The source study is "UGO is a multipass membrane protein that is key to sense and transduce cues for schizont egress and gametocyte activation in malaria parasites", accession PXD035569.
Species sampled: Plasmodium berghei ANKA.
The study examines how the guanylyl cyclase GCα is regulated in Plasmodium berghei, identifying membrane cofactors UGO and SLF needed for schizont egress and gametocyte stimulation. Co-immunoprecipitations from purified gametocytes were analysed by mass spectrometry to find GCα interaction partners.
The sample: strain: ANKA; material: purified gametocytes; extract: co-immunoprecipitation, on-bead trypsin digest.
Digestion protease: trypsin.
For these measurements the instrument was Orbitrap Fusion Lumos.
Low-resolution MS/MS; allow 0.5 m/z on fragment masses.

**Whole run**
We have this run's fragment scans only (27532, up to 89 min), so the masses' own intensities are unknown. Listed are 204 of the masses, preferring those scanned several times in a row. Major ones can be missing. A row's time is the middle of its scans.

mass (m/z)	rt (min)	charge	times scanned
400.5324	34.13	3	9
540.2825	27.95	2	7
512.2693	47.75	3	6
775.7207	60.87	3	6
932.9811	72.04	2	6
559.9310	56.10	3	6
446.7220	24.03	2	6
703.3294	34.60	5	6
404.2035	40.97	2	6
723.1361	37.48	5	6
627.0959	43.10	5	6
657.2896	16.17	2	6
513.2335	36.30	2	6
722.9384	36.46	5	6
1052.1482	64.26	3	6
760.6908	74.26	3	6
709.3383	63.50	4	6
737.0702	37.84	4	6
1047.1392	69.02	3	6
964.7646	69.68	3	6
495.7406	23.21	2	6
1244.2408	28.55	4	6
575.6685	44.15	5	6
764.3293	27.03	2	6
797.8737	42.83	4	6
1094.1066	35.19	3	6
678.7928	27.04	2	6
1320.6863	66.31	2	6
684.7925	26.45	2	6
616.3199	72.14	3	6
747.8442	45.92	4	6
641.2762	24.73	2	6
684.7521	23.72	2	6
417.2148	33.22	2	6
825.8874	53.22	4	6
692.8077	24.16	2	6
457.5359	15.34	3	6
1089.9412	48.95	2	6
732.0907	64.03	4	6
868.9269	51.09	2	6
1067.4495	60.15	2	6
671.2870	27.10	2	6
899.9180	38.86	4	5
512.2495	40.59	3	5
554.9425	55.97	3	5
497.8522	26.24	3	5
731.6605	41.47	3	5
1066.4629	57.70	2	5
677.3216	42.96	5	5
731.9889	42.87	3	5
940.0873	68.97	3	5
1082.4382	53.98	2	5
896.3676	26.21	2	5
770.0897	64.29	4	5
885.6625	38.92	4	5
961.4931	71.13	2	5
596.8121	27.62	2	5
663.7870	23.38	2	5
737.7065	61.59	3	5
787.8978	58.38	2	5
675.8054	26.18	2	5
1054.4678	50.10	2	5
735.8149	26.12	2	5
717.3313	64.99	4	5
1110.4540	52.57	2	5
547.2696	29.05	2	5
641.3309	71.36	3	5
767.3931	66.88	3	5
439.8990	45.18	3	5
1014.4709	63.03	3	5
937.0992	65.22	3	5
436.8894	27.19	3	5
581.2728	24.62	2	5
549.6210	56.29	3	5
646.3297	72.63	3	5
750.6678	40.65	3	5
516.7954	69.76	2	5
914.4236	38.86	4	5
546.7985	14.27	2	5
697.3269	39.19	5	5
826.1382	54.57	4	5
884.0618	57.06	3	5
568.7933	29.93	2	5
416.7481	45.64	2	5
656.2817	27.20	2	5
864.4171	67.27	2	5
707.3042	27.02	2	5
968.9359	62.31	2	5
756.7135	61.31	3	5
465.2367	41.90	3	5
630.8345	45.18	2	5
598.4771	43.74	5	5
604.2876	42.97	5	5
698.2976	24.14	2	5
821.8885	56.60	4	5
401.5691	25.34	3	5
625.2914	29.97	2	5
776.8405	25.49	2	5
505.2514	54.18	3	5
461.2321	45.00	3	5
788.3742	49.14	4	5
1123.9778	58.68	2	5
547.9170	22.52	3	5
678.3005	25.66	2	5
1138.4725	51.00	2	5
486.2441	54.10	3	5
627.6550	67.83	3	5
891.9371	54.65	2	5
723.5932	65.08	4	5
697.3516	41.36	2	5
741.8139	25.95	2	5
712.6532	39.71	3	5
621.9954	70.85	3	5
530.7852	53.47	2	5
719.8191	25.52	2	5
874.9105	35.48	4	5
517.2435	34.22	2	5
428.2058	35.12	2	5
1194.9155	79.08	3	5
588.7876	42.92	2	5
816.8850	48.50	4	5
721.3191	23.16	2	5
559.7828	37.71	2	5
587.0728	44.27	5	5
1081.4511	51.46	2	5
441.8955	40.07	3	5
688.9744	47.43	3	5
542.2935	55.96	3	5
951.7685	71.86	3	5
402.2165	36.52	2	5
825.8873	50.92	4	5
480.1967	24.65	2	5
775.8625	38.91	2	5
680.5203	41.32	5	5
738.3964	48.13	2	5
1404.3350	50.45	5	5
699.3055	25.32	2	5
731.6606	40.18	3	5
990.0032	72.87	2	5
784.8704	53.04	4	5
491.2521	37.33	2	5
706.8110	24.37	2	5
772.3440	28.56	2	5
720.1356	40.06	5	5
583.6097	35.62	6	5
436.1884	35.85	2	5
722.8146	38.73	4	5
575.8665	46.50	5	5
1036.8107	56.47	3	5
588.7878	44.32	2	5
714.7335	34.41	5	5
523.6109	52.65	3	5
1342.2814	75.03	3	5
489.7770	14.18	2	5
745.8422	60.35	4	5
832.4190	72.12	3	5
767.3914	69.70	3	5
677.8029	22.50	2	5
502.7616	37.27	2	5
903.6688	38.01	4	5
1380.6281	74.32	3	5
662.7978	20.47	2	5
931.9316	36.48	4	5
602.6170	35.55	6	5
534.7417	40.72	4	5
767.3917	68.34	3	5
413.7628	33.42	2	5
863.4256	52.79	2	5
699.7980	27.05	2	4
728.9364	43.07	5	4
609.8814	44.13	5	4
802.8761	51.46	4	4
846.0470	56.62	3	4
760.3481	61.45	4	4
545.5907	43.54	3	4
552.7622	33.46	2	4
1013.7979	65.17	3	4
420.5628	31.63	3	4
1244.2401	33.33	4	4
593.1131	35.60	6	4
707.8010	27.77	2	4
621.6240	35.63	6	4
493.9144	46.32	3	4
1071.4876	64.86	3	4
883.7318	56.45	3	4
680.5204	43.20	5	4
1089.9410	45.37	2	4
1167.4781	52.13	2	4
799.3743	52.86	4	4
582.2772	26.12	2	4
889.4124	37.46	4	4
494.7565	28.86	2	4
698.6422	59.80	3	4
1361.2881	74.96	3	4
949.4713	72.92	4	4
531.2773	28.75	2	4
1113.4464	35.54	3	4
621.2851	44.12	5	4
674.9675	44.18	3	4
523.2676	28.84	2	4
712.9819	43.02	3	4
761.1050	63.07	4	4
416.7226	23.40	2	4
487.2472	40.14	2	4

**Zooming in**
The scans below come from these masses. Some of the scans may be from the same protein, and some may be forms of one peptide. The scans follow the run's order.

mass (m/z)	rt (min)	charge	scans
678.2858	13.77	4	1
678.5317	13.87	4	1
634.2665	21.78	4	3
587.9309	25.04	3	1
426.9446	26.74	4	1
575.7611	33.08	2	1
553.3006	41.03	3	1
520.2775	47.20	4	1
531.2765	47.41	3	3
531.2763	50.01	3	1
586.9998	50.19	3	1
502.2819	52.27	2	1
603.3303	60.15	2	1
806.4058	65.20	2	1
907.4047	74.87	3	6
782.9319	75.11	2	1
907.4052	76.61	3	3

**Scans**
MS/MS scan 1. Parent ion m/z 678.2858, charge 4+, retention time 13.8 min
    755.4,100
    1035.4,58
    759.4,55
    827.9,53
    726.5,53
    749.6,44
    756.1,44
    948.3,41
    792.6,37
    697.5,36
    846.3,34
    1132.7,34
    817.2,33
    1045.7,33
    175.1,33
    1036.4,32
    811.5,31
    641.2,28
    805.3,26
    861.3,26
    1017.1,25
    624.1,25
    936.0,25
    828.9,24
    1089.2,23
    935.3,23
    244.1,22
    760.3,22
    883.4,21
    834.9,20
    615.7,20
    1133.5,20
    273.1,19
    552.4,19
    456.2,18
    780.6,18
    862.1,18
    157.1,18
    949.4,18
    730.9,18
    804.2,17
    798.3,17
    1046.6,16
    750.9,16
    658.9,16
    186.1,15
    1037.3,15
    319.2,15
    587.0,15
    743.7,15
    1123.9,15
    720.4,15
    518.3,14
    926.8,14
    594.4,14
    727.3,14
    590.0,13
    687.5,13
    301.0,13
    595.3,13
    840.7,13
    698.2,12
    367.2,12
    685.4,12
Labelled peaks: 175.1 = y1 | 319.2 = y3 | 456.2 = y4 | 641.2 = y6 | 804.2 = y7 | 861.3 = y8 | 948.3 = y9 | 1035.4 = y10 | 518.3 = y10 2+ | 658.9 = y13 2+ | 687.5 = y14 2+ | 730.9 = y15 2+ | 759.4 = y16 2+ | 827.9 = y17 2+ | 935.3 = y19 2+ | 1017.1 = y20 2+ | 1045.7 = y21 2+ | 1089.2 = y22 2+ | 726.5 = y22 3+ | 1132.7 = y23 2+ | 755.4 = y23 3+ | 698.2 = b15 2+ | 301.0 = b4-H2O or y3-H2O | 624.1 = y19 3+ or y6-NH3 | 817.2 = y25 3+ or b26 3+ | 846.3 = y26 3+ or b27 3+ | 862.1 = y8 isotope | 949.4 = y9 isotope | 1036.4 = y10 isotope
Candidate: SSSGQSSGYSQHGSGSGHSSGYGQHGSR (99%)
Protein: Hornerin (HRNR, Q86YZ3, Homo sapiens), a common contaminant

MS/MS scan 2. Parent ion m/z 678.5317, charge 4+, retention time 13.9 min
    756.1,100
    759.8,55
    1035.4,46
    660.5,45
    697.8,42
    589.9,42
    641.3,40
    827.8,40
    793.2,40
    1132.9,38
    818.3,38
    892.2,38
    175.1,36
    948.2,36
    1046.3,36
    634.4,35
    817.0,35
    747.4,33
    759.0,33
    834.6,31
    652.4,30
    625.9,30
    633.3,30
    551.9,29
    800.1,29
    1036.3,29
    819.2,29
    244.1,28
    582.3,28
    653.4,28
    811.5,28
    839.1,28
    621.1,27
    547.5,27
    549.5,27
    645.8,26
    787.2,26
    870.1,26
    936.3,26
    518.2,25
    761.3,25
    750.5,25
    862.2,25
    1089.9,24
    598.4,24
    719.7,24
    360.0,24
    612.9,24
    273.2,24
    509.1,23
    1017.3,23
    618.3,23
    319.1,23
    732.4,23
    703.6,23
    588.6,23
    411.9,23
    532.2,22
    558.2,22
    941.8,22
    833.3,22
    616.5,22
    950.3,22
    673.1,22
Compared with scan 1, the neutral mass is about 0.98 Da heavier. The peaks in common include scan 1's y6, y9, y10, y10 2+, y16 2+, y17 2+ and y23 2+.
Labelled peaks: 641.3 = y6 | 948.2 = y9 | 1035.4 = y10 | 518.2 = y10 2+ | 759.8 = y16 2+ | 827.8 = y17 2+ | 892.2 = y18 2+ | 936.3 = y19 2+ | 1046.3 = y21 2+ | 1089.9 = y22 2+ | 1132.9 = y23 2+ | 839.1 = b18 2+ | 761.3 = b17-H2O 2+ | 175.1 = y1 or b2 | 244.1 = b3-H2O or y2-H2O | 319.1 = y3 or b4 | 1036.3 = y10 isotope
Candidate: SSSGQSSGYSQ(deam)HGSGSGHSSGYGQHGSR (75%)
Protein: Hornerin (HRNR, Q86YZ3, Homo sapiens), a common contaminant, if the peptide is right

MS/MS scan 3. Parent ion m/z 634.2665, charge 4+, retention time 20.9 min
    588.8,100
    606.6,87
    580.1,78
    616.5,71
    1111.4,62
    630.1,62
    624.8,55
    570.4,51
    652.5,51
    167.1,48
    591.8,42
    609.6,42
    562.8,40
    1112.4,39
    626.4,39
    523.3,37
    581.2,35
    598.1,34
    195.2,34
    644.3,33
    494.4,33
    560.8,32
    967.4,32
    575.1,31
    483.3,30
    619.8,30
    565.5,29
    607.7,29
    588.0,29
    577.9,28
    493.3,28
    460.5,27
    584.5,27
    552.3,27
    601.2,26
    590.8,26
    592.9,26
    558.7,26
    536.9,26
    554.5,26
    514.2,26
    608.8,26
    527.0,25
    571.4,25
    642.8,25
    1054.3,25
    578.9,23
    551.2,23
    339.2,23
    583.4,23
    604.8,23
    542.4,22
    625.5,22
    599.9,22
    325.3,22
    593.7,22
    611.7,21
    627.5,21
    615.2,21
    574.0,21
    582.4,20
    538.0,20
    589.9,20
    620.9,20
Labelled peaks: -
Candidate: unidentified

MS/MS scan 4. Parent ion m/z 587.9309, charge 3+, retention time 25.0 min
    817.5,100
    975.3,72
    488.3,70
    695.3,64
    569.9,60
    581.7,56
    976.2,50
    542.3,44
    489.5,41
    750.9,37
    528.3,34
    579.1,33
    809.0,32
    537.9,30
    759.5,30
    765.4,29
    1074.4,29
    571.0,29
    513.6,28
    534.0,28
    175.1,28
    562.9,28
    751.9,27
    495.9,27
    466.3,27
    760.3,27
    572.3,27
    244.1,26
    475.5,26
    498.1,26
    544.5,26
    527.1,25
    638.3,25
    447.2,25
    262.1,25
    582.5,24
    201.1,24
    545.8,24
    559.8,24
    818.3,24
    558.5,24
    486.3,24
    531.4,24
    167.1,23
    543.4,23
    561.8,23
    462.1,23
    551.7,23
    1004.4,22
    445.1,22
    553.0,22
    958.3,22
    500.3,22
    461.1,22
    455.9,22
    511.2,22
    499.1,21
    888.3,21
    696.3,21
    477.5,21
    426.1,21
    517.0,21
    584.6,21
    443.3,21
Labelled peaks: 175.1 = y1 | 759.5 = y5 | 888.3 = y6 | 975.3 = y7 | 488.3 = y7 2+ | 1074.4 = y8 | 537.9 = y8 2+ | 581.7 = y9 2+ | 638.3 = y10 2+ | 426.1 = y10 3+ | 695.3 = y11 2+ | 817.5 = y13 2+ | 244.1 = b2 | 976.2 = y7 isotope
Candidate: KDENNSVSEHE(cam)NFR (35%); or KDENNSVSEH(cam)ENFR (30%)
Protein: Fam-b protein (PBANKA_0500600, A0A509AIH7), if the peptide is right

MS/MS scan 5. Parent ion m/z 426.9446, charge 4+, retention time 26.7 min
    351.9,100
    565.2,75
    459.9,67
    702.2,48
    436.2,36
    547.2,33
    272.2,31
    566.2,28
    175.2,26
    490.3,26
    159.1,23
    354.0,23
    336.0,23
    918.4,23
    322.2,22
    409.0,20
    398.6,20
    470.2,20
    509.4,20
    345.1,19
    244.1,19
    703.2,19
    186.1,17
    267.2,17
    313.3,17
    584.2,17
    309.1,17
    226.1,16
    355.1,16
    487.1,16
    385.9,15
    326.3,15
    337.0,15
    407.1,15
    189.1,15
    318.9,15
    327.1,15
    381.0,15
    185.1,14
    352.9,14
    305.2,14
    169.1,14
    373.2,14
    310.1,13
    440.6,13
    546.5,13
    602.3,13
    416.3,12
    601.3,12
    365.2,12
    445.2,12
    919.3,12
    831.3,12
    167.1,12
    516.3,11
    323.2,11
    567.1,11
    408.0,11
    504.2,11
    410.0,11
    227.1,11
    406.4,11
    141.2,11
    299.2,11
Labelled peaks: 175.2 = y1 | 322.2 = y2 | 436.2 = y3 | 565.2 = y4 | 702.2 = y5 | 351.9 = y5 2+ | 831.3 = y6 | 416.3 = y6 2+ | 918.4 = y7 | 459.9 = y7 2+ | 509.4 = y8 2+ | 244.1 = b2 | 373.2 = b3 | 305.2 = y2-NH3 | 547.2 = y4-H2O | 226.1 = b2-H2O | 470.2 = b4-NH3 | 584.2 = b5-NH3 | 345.1 = a3 or b6 2+ | 566.2 = y4 isotope | 703.2 = y5 isotope | 919.3 = y7 isotope
Candidate: KDENNSVSEHENFR (99%)
Protein: Fam-b protein (PBANKA_0500600, A0A509AIH7)

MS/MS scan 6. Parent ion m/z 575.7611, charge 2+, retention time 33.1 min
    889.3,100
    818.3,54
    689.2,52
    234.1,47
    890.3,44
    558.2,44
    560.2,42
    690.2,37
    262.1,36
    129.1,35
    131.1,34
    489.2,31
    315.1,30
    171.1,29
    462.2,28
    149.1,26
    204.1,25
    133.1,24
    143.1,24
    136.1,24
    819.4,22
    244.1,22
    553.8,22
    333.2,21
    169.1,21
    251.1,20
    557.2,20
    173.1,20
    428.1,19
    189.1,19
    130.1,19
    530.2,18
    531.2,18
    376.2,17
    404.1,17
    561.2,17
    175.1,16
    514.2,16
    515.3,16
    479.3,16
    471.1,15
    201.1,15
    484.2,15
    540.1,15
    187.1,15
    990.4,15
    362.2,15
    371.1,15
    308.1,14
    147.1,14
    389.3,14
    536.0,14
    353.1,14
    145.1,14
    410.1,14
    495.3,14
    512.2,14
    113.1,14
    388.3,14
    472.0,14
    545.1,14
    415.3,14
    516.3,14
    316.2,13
Labelled peaks: 175.1 = y1 | 376.2 = y3 | 489.2 = y4 | 560.2 = y5 | 689.2 = y6 | 818.3 = y7 | 990.4 = y9 | 333.2 = b3 | 462.2 = b4 | 315.1 = b3-H2O | 133.1 = a1 | 234.1 = a2 | 244.1 = b2-H2O or y2-H2O | 262.1 = y2 or b2 | 889.3 = y8 or b8 | 561.2 = y5 isotope | 819.4 = y7 isotope
Candidate: C(cam)TAEEALNSR (99%)
Protein: Calcium-dependent protein kinase 1 (CDPK1, A0A509AHB6)

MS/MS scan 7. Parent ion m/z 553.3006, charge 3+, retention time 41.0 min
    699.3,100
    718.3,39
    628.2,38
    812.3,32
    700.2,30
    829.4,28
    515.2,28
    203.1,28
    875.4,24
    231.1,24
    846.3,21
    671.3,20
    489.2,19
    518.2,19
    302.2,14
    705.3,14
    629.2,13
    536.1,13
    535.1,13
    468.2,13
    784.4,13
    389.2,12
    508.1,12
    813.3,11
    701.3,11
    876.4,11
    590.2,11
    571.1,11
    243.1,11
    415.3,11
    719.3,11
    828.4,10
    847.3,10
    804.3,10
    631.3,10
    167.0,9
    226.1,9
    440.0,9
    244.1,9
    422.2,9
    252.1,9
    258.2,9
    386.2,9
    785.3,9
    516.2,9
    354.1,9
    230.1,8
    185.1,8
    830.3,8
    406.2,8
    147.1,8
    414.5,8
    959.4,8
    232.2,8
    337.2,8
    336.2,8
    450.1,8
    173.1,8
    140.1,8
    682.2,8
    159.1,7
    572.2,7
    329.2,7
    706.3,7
Labelled peaks: 147.1 = y1 | 389.2 = y3 | 518.2 = y4 | 631.3 = y5 | 718.3 = y6 | 846.3 = y7 | 386.2 = b3 | 515.2 = b4 | 628.2 = b5 | 699.3 = b6 | 812.3 = b7 | 829.4 = y7-NH3 | 682.2 = b6-NH3 | 243.1 = a2 | 671.3 = a6 | 258.2 = b4 2+ or y2-NH3 | 516.2 = b4 isotope | 629.2 = b5 isotope | 700.2 = b6 isotope | 719.3 = y6 isotope | 813.3 = b7 isotope | 830.3 = y7-NH3 isotope | 847.3 = y7 isotope
Candidate: RNDELAIQSIENKK (99%)
Protein: Fam-b protein (PBANKA_0500600, A0A509AIH7)

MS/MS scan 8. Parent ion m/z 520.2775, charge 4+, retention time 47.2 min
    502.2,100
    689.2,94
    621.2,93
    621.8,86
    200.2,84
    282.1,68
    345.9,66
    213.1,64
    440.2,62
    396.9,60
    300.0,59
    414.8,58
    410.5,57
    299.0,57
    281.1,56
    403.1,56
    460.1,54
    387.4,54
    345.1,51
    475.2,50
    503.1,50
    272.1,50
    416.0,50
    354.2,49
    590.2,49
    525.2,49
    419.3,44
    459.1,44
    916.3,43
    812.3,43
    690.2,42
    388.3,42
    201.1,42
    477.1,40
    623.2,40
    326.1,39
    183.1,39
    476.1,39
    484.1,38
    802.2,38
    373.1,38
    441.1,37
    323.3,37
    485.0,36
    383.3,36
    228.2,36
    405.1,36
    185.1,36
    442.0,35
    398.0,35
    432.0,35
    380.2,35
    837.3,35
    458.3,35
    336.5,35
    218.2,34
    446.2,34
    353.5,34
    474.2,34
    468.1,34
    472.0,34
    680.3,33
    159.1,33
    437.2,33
Labelled peaks: 218.2 = y2 | 475.2 = y4 | 590.2 = y5 | 689.2 = y6 | 916.3 = y8 | 623.2 = b5 | 837.3 = b7 | 525.2 = b9 2+ | 621.2 = y11 2+ or b16 3+ | 802.2 = y7 or b14 2+ | 690.2 = y6 isotope
Candidate: HKENNTLPDLNIVDKEAK (99%)
Protein: a variant or close relative of Fam-b protein (PBANKA_0500600, A0A509AIH7)

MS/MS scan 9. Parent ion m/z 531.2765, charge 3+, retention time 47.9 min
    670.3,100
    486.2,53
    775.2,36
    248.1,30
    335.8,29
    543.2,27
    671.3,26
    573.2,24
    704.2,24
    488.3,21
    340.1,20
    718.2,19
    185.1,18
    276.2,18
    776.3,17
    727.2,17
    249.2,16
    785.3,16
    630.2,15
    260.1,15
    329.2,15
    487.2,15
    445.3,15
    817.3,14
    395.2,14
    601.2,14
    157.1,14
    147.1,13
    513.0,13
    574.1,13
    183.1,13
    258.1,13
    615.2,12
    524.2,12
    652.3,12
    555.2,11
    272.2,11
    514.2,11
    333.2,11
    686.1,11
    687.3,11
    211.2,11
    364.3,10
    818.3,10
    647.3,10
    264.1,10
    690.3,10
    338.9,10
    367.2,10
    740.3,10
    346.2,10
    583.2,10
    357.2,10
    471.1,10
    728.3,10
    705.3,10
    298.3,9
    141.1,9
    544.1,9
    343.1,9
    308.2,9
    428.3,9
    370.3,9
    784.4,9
Labelled peaks: -
Candidate: none found

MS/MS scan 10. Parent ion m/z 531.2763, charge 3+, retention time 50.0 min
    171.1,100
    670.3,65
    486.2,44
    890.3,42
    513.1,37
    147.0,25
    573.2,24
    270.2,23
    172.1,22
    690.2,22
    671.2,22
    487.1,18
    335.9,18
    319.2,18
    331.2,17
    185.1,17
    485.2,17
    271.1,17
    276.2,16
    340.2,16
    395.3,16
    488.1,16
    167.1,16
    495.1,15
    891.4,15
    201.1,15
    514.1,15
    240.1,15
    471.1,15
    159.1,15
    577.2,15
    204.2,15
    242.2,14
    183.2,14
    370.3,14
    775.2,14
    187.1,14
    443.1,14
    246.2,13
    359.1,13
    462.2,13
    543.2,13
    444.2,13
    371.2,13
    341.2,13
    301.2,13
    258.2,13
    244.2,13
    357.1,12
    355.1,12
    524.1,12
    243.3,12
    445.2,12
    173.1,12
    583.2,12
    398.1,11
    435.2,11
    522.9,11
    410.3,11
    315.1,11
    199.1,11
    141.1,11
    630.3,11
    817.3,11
Labelled peaks: 147.0 = y1 | 276.2 = y2 | 486.2 = y4 | 573.2 = y5 | 670.3 = y6 | 817.3 = y7 | 775.2 = b7 | 487.1 = y4 isotope | 671.2 = y6 isotope
Candidate: C(cam)K(cam)VTSAAFPSPIEK (45%); or (cam)-C(cam)KVTSAAFPSPIEK (35%)

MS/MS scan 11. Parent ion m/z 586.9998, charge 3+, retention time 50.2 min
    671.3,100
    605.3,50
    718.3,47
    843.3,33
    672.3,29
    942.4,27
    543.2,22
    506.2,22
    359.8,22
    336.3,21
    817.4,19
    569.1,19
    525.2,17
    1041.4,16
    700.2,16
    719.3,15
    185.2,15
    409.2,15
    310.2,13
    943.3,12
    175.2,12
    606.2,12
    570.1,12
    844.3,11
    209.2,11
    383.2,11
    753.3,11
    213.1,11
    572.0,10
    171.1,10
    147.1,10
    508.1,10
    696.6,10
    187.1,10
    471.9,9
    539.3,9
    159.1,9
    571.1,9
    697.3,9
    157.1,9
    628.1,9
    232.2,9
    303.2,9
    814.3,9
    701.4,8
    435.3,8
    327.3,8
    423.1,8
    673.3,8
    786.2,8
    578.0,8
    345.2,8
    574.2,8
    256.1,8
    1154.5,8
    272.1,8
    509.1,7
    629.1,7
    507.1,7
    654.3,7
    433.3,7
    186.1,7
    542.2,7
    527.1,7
Labelled peaks: 147.1 = y1 | 574.2 = y5 | 671.3 = y6 | 336.3 = y6 2+ | 786.2 = y7 | 843.3 = y8 | 942.4 = y9 | 471.9 = y9 2+ | 1041.4 = y10 | 1154.5 = y11 | 578.0 = y11 2+ | 506.2 = b5 | 605.3 = b6 | 303.2 = b6 2+ | 718.3 = b7 | 359.8 = b7 2+ | 817.4 = b8 | 409.2 = b8 2+ | 654.3 = y6-NH3 | 700.2 = b7-H2O or b14 2+ | 507.1 = b5 isotope | 606.2 = b6 isotope | 672.3 = y6 isotope | 719.3 = b7 isotope | 844.3 = y8 isotope | 943.3 = y9 isotope
Candidate: HATPVVLVVGDPGRVDK (99%)
Protein: Purine nucleoside phosphorylase, putative (PBANKA_1113000, A0A509ASB0)

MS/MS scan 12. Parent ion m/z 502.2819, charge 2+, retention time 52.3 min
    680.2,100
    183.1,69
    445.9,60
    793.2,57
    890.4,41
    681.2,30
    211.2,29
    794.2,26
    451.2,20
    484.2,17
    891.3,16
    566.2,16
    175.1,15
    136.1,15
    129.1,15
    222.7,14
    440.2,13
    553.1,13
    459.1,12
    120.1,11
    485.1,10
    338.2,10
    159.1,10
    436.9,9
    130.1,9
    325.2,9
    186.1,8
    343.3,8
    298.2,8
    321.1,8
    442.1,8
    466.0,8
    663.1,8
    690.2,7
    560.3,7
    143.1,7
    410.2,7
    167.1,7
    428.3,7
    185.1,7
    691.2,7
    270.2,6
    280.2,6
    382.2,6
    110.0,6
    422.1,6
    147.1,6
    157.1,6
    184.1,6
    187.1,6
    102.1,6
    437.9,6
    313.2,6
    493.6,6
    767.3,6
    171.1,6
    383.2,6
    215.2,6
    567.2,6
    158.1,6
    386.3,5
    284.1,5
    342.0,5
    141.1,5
Labelled peaks: 175.1 = y1 | 338.2 = y2 | 451.2 = y3 | 566.2 = y4 | 680.2 = y5 | 793.2 = y6 | 890.4 = y7 | 445.9 = y7 2+ | 211.2 = b2 | 553.1 = b5 | 157.1 = y1-H2O | 321.1 = y2-NH3 | 663.1 = y5-NH3 | 183.1 = a2 | 410.2 = a4 | 136.1 = Y immonium | 567.2 = y4 isotope | 681.2 = y5 isotope | 794.2 = y6 isotope | 891.3 = y7 isotope
Candidate: IPINDIYR (99%)
Protein: Uncharacterized protein (PBANKA_0836200, A0A509AJ18)

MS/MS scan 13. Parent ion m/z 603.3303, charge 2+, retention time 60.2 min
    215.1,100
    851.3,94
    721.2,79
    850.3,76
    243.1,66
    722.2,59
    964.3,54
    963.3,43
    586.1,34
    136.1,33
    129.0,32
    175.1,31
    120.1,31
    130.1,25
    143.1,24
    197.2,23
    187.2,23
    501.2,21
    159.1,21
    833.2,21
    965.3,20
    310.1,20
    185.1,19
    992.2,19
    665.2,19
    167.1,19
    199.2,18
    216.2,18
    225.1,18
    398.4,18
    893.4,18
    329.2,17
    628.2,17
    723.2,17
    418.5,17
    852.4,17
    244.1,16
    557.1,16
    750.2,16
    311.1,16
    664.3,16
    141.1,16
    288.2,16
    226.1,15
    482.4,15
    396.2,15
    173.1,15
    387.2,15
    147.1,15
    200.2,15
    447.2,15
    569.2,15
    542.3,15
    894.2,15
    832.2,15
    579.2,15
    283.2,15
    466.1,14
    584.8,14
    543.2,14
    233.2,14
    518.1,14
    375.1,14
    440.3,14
Labelled peaks: 175.1 = y1 | 288.2 = y2 | 387.2 = y3 | 501.2 = y4 | 664.3 = y5 | 721.2 = y6 | 850.3 = y7 | 963.3 = y8 | 482.4 = y8 2+ | 243.1 = b2 | 542.3 = b5 | 225.1 = b2-H2O | 215.1 = a2 | 136.1 = Y immonium
Candidate: ELIEGYNVLR (99%)
Protein: Calcium-dependent protein kinase 1 (CDPK1, A0A509AHB6)

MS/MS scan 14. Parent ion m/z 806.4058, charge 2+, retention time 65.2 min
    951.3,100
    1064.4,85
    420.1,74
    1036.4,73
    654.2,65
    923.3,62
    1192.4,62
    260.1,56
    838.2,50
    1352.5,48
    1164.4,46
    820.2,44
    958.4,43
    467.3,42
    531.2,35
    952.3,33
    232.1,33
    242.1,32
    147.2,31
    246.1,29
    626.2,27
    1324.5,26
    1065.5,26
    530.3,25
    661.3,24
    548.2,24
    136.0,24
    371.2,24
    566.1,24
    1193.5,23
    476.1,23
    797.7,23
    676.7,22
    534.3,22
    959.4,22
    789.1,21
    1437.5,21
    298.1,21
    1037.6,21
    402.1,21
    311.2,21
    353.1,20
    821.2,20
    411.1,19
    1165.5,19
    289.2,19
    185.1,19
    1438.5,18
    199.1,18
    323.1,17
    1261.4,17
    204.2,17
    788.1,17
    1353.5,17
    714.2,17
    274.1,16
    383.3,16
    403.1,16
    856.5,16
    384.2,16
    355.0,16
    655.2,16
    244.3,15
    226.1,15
Labelled peaks: 260.1 = y2 | 548.2 = y4 | 661.3 = y5 | 1437.5 = y12 | 232.1 = b3 | 951.3 = b9 | 1064.4 = b10 | 1352.5 = b12 | 676.7 = b12 2+ | 242.1 = y2-H2O | 530.3 = y4-H2O | 566.1 = b6-NH3 | 1324.5 = a12 | 147.2 = y1 or a2 | 402.1 = y3-H2O or b5-H2O | 420.1 = y3 or b5 | 1192.4 = y9 or b11 | 136.0 = Y immonium | 952.3 = b9 isotope | 1065.5 = b10 isotope | 1353.5 = b12 isotope | 1438.5 = y12 isotope
Candidate: SSGTSYPD(cam)VLKC(cam)LK (60%); or (cam)-SSGTSYPDVLKC(cam)LK (10%)
Protein: Serine protease 1 (PRSS1, P00760, Bos taurus), a common contaminant, if the peptide is right

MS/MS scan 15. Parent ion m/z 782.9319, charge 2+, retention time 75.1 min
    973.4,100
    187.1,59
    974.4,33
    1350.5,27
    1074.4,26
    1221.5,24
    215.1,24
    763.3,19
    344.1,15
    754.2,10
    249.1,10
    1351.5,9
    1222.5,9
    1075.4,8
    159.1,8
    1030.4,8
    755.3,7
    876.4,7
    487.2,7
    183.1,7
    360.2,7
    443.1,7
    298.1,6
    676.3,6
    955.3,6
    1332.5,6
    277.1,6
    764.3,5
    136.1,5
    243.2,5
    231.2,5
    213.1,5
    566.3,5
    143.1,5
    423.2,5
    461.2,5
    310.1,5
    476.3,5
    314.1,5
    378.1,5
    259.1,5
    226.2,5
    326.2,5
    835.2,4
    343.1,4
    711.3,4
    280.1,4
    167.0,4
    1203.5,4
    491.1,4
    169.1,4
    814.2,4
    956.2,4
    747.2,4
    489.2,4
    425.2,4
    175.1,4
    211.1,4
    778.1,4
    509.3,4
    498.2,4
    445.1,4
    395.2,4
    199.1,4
Labelled peaks: 175.1 = y1 | 476.3 = y4 | 676.3 = y6 | 763.3 = y7 | 876.4 = y8 | 973.4 = y9 | 487.2 = y9 2+ | 1074.4 = y10 | 1221.5 = y11 | 1350.5 = y12 | 215.1 = b2 | 344.1 = b3 | 491.1 = b4 | 955.3 = y9-H2O | 1203.5 = y11-H2O | 1332.5 = y12-H2O | 326.2 = b3-H2O | 187.1 = a2 | 764.3 = y7 isotope | 956.2 = y9-H2O isotope | 974.4 = y9 isotope | 1075.4 = y10 isotope | 1222.5 = y11 isotope | 1351.5 = y12 isotope
Candidate: TIEFTPISSLTLSR (99%)
Protein: Uncharacterized protein (PBANKA_0836200, A0A509AJ18)

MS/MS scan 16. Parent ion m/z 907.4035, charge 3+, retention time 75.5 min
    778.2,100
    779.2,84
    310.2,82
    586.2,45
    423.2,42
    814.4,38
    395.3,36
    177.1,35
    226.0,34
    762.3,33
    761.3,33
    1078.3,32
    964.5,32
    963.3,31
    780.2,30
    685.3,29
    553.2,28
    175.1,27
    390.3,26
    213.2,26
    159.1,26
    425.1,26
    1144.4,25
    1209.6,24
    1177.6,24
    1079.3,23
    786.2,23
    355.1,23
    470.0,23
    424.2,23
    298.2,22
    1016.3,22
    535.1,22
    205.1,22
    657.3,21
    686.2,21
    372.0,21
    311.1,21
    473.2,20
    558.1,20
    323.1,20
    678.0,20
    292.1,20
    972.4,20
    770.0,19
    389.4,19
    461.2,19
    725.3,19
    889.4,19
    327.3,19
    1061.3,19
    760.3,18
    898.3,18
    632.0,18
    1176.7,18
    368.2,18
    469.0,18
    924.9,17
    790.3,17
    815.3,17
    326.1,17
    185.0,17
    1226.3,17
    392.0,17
Labelled peaks: 310.2 = y2 | 553.2 = y4 | 778.2 = y6 | 963.3 = y8 | 1078.3 = y9 | 205.1 = b2 | 790.3 = b7 | 292.1 = y2-H2O | 760.3 = y6-H2O | 1061.3 = y9-NH3 | 177.1 = a2 | 762.3 = a7 | 1079.3 = y9 isotope
Candidate: GFYPPDIYVEWQM(ox)N(deam)GQPQENYK (50%); or GFYPPDIYVEWQM(ox)NGQPQ(deam)ENYK (20%); or GFYPPDIYVEWQM(ox)NGQ(deam)PQENYK (10%); or GFYPPDIYVEWQM(ox)NGQPQEN(deam)YK (5%)

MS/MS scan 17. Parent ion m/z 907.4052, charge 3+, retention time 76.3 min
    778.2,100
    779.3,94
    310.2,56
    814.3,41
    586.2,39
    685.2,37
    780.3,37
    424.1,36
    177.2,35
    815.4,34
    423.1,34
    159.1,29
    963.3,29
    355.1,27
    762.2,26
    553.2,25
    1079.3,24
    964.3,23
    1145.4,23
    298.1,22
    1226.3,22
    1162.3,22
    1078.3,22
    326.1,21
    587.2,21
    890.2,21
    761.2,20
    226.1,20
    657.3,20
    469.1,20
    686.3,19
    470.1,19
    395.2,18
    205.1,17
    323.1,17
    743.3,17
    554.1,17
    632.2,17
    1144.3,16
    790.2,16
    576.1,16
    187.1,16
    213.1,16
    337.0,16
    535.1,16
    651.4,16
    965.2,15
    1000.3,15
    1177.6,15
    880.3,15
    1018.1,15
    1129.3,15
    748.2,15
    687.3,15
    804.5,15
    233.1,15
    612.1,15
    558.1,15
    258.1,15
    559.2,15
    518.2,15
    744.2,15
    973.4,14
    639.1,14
Labelled peaks: 310.2 = y2 | 424.1 = y3 | 553.2 = y4 | 778.2 = y6 | 963.3 = y8 | 1078.3 = y9 | 205.1 = b2 | 790.2 = b7 | 748.2 = b12 2+ | 535.1 = y4-H2O | 177.2 = a2 | 159.1 = W immonium
Candidate: GFYPPDIYVEWQM(ox)N(deam)GQPQENYK (55%); or GFYPPDIYVEWQM(ox)NGQPQ(deam)ENYK (20%); or GFYPPDIYVEWQM(ox)NGQ(deam)PQENYK (5%)

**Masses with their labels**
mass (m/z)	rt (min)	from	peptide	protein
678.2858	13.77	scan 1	SSSGQSSGYSQHGSGSGHSSGYGQHGSR	HRNR of Homo sapiens, a contaminant
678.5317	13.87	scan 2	SSSGQSSGYSQ(deam)HGSGSGHSSGYGQHGSR (uncertain)	HRNR of Homo sapiens, a contaminant, if the peptide is right
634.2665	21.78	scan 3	unassigned	-
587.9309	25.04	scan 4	KDENNSVSEHE(cam)NFR (only a guess)	Fam-b protein (A0A509AIH7), if the peptide is right
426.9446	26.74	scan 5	KDENNSVSEHENFR	Fam-b protein (A0A509AIH7)
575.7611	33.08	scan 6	C(cam)TAEEALNSR	CDPK1
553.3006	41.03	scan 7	RNDELAIQSIENKK	Fam-b protein (A0A509AIH7)
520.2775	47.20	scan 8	HKENNTLPDLNIVDKEAK	a variant or close relative of Fam-b protein (A0A509AIH7)
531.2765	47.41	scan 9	unassigned	-
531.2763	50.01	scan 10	C(cam)K(cam)VTSAAFPSPIEK (site uncertain)	-
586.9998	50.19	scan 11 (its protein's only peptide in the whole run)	HATPVVLVVGDPGRVDK	Purine nucleoside phosphorylase, putative (A0A509ASB0) (rests on one peptide)
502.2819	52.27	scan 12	IPINDIYR	Uncharacterized protein (A0A509AJ18)
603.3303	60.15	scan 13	ELIEGYNVLR	CDPK1
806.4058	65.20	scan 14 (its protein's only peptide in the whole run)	SSGTSYPD(cam)VLKC(cam)LK (uncertain)	PRSS1 of Bos taurus, a contaminant, if the peptide is right (rests on one peptide)
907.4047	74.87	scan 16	GFYPPDIYVEWQM(ox)N(deam)GQPQENYK (site uncertain)	-
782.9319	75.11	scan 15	TIEFTPISSLTLSR	Uncharacterized protein (A0A509AJ18)
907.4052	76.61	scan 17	GFYPPDIYVEWQM(ox)N(deam)GQPQENYK (site uncertain)	-

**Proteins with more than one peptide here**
- Scans 5, 7 and 8: 3 peptides of Fam-b protein (PBANKA_0500600, A0A509AIH7) or of its close relatives. Scan 4 may belong here too.
- Scans 6 and 13: 2 peptides of Calcium-dependent protein kinase 1 (CDPK1, A0A509AHB6). These scans cover residues 313-322 and 395-404 of its 523 residues.
- Scans 12 and 15: 2 peptides of Uncharacterized protein (PBANKA_0836200, A0A509AJ18). These scans cover residues 269-282 and 336-343 of its 698 residues.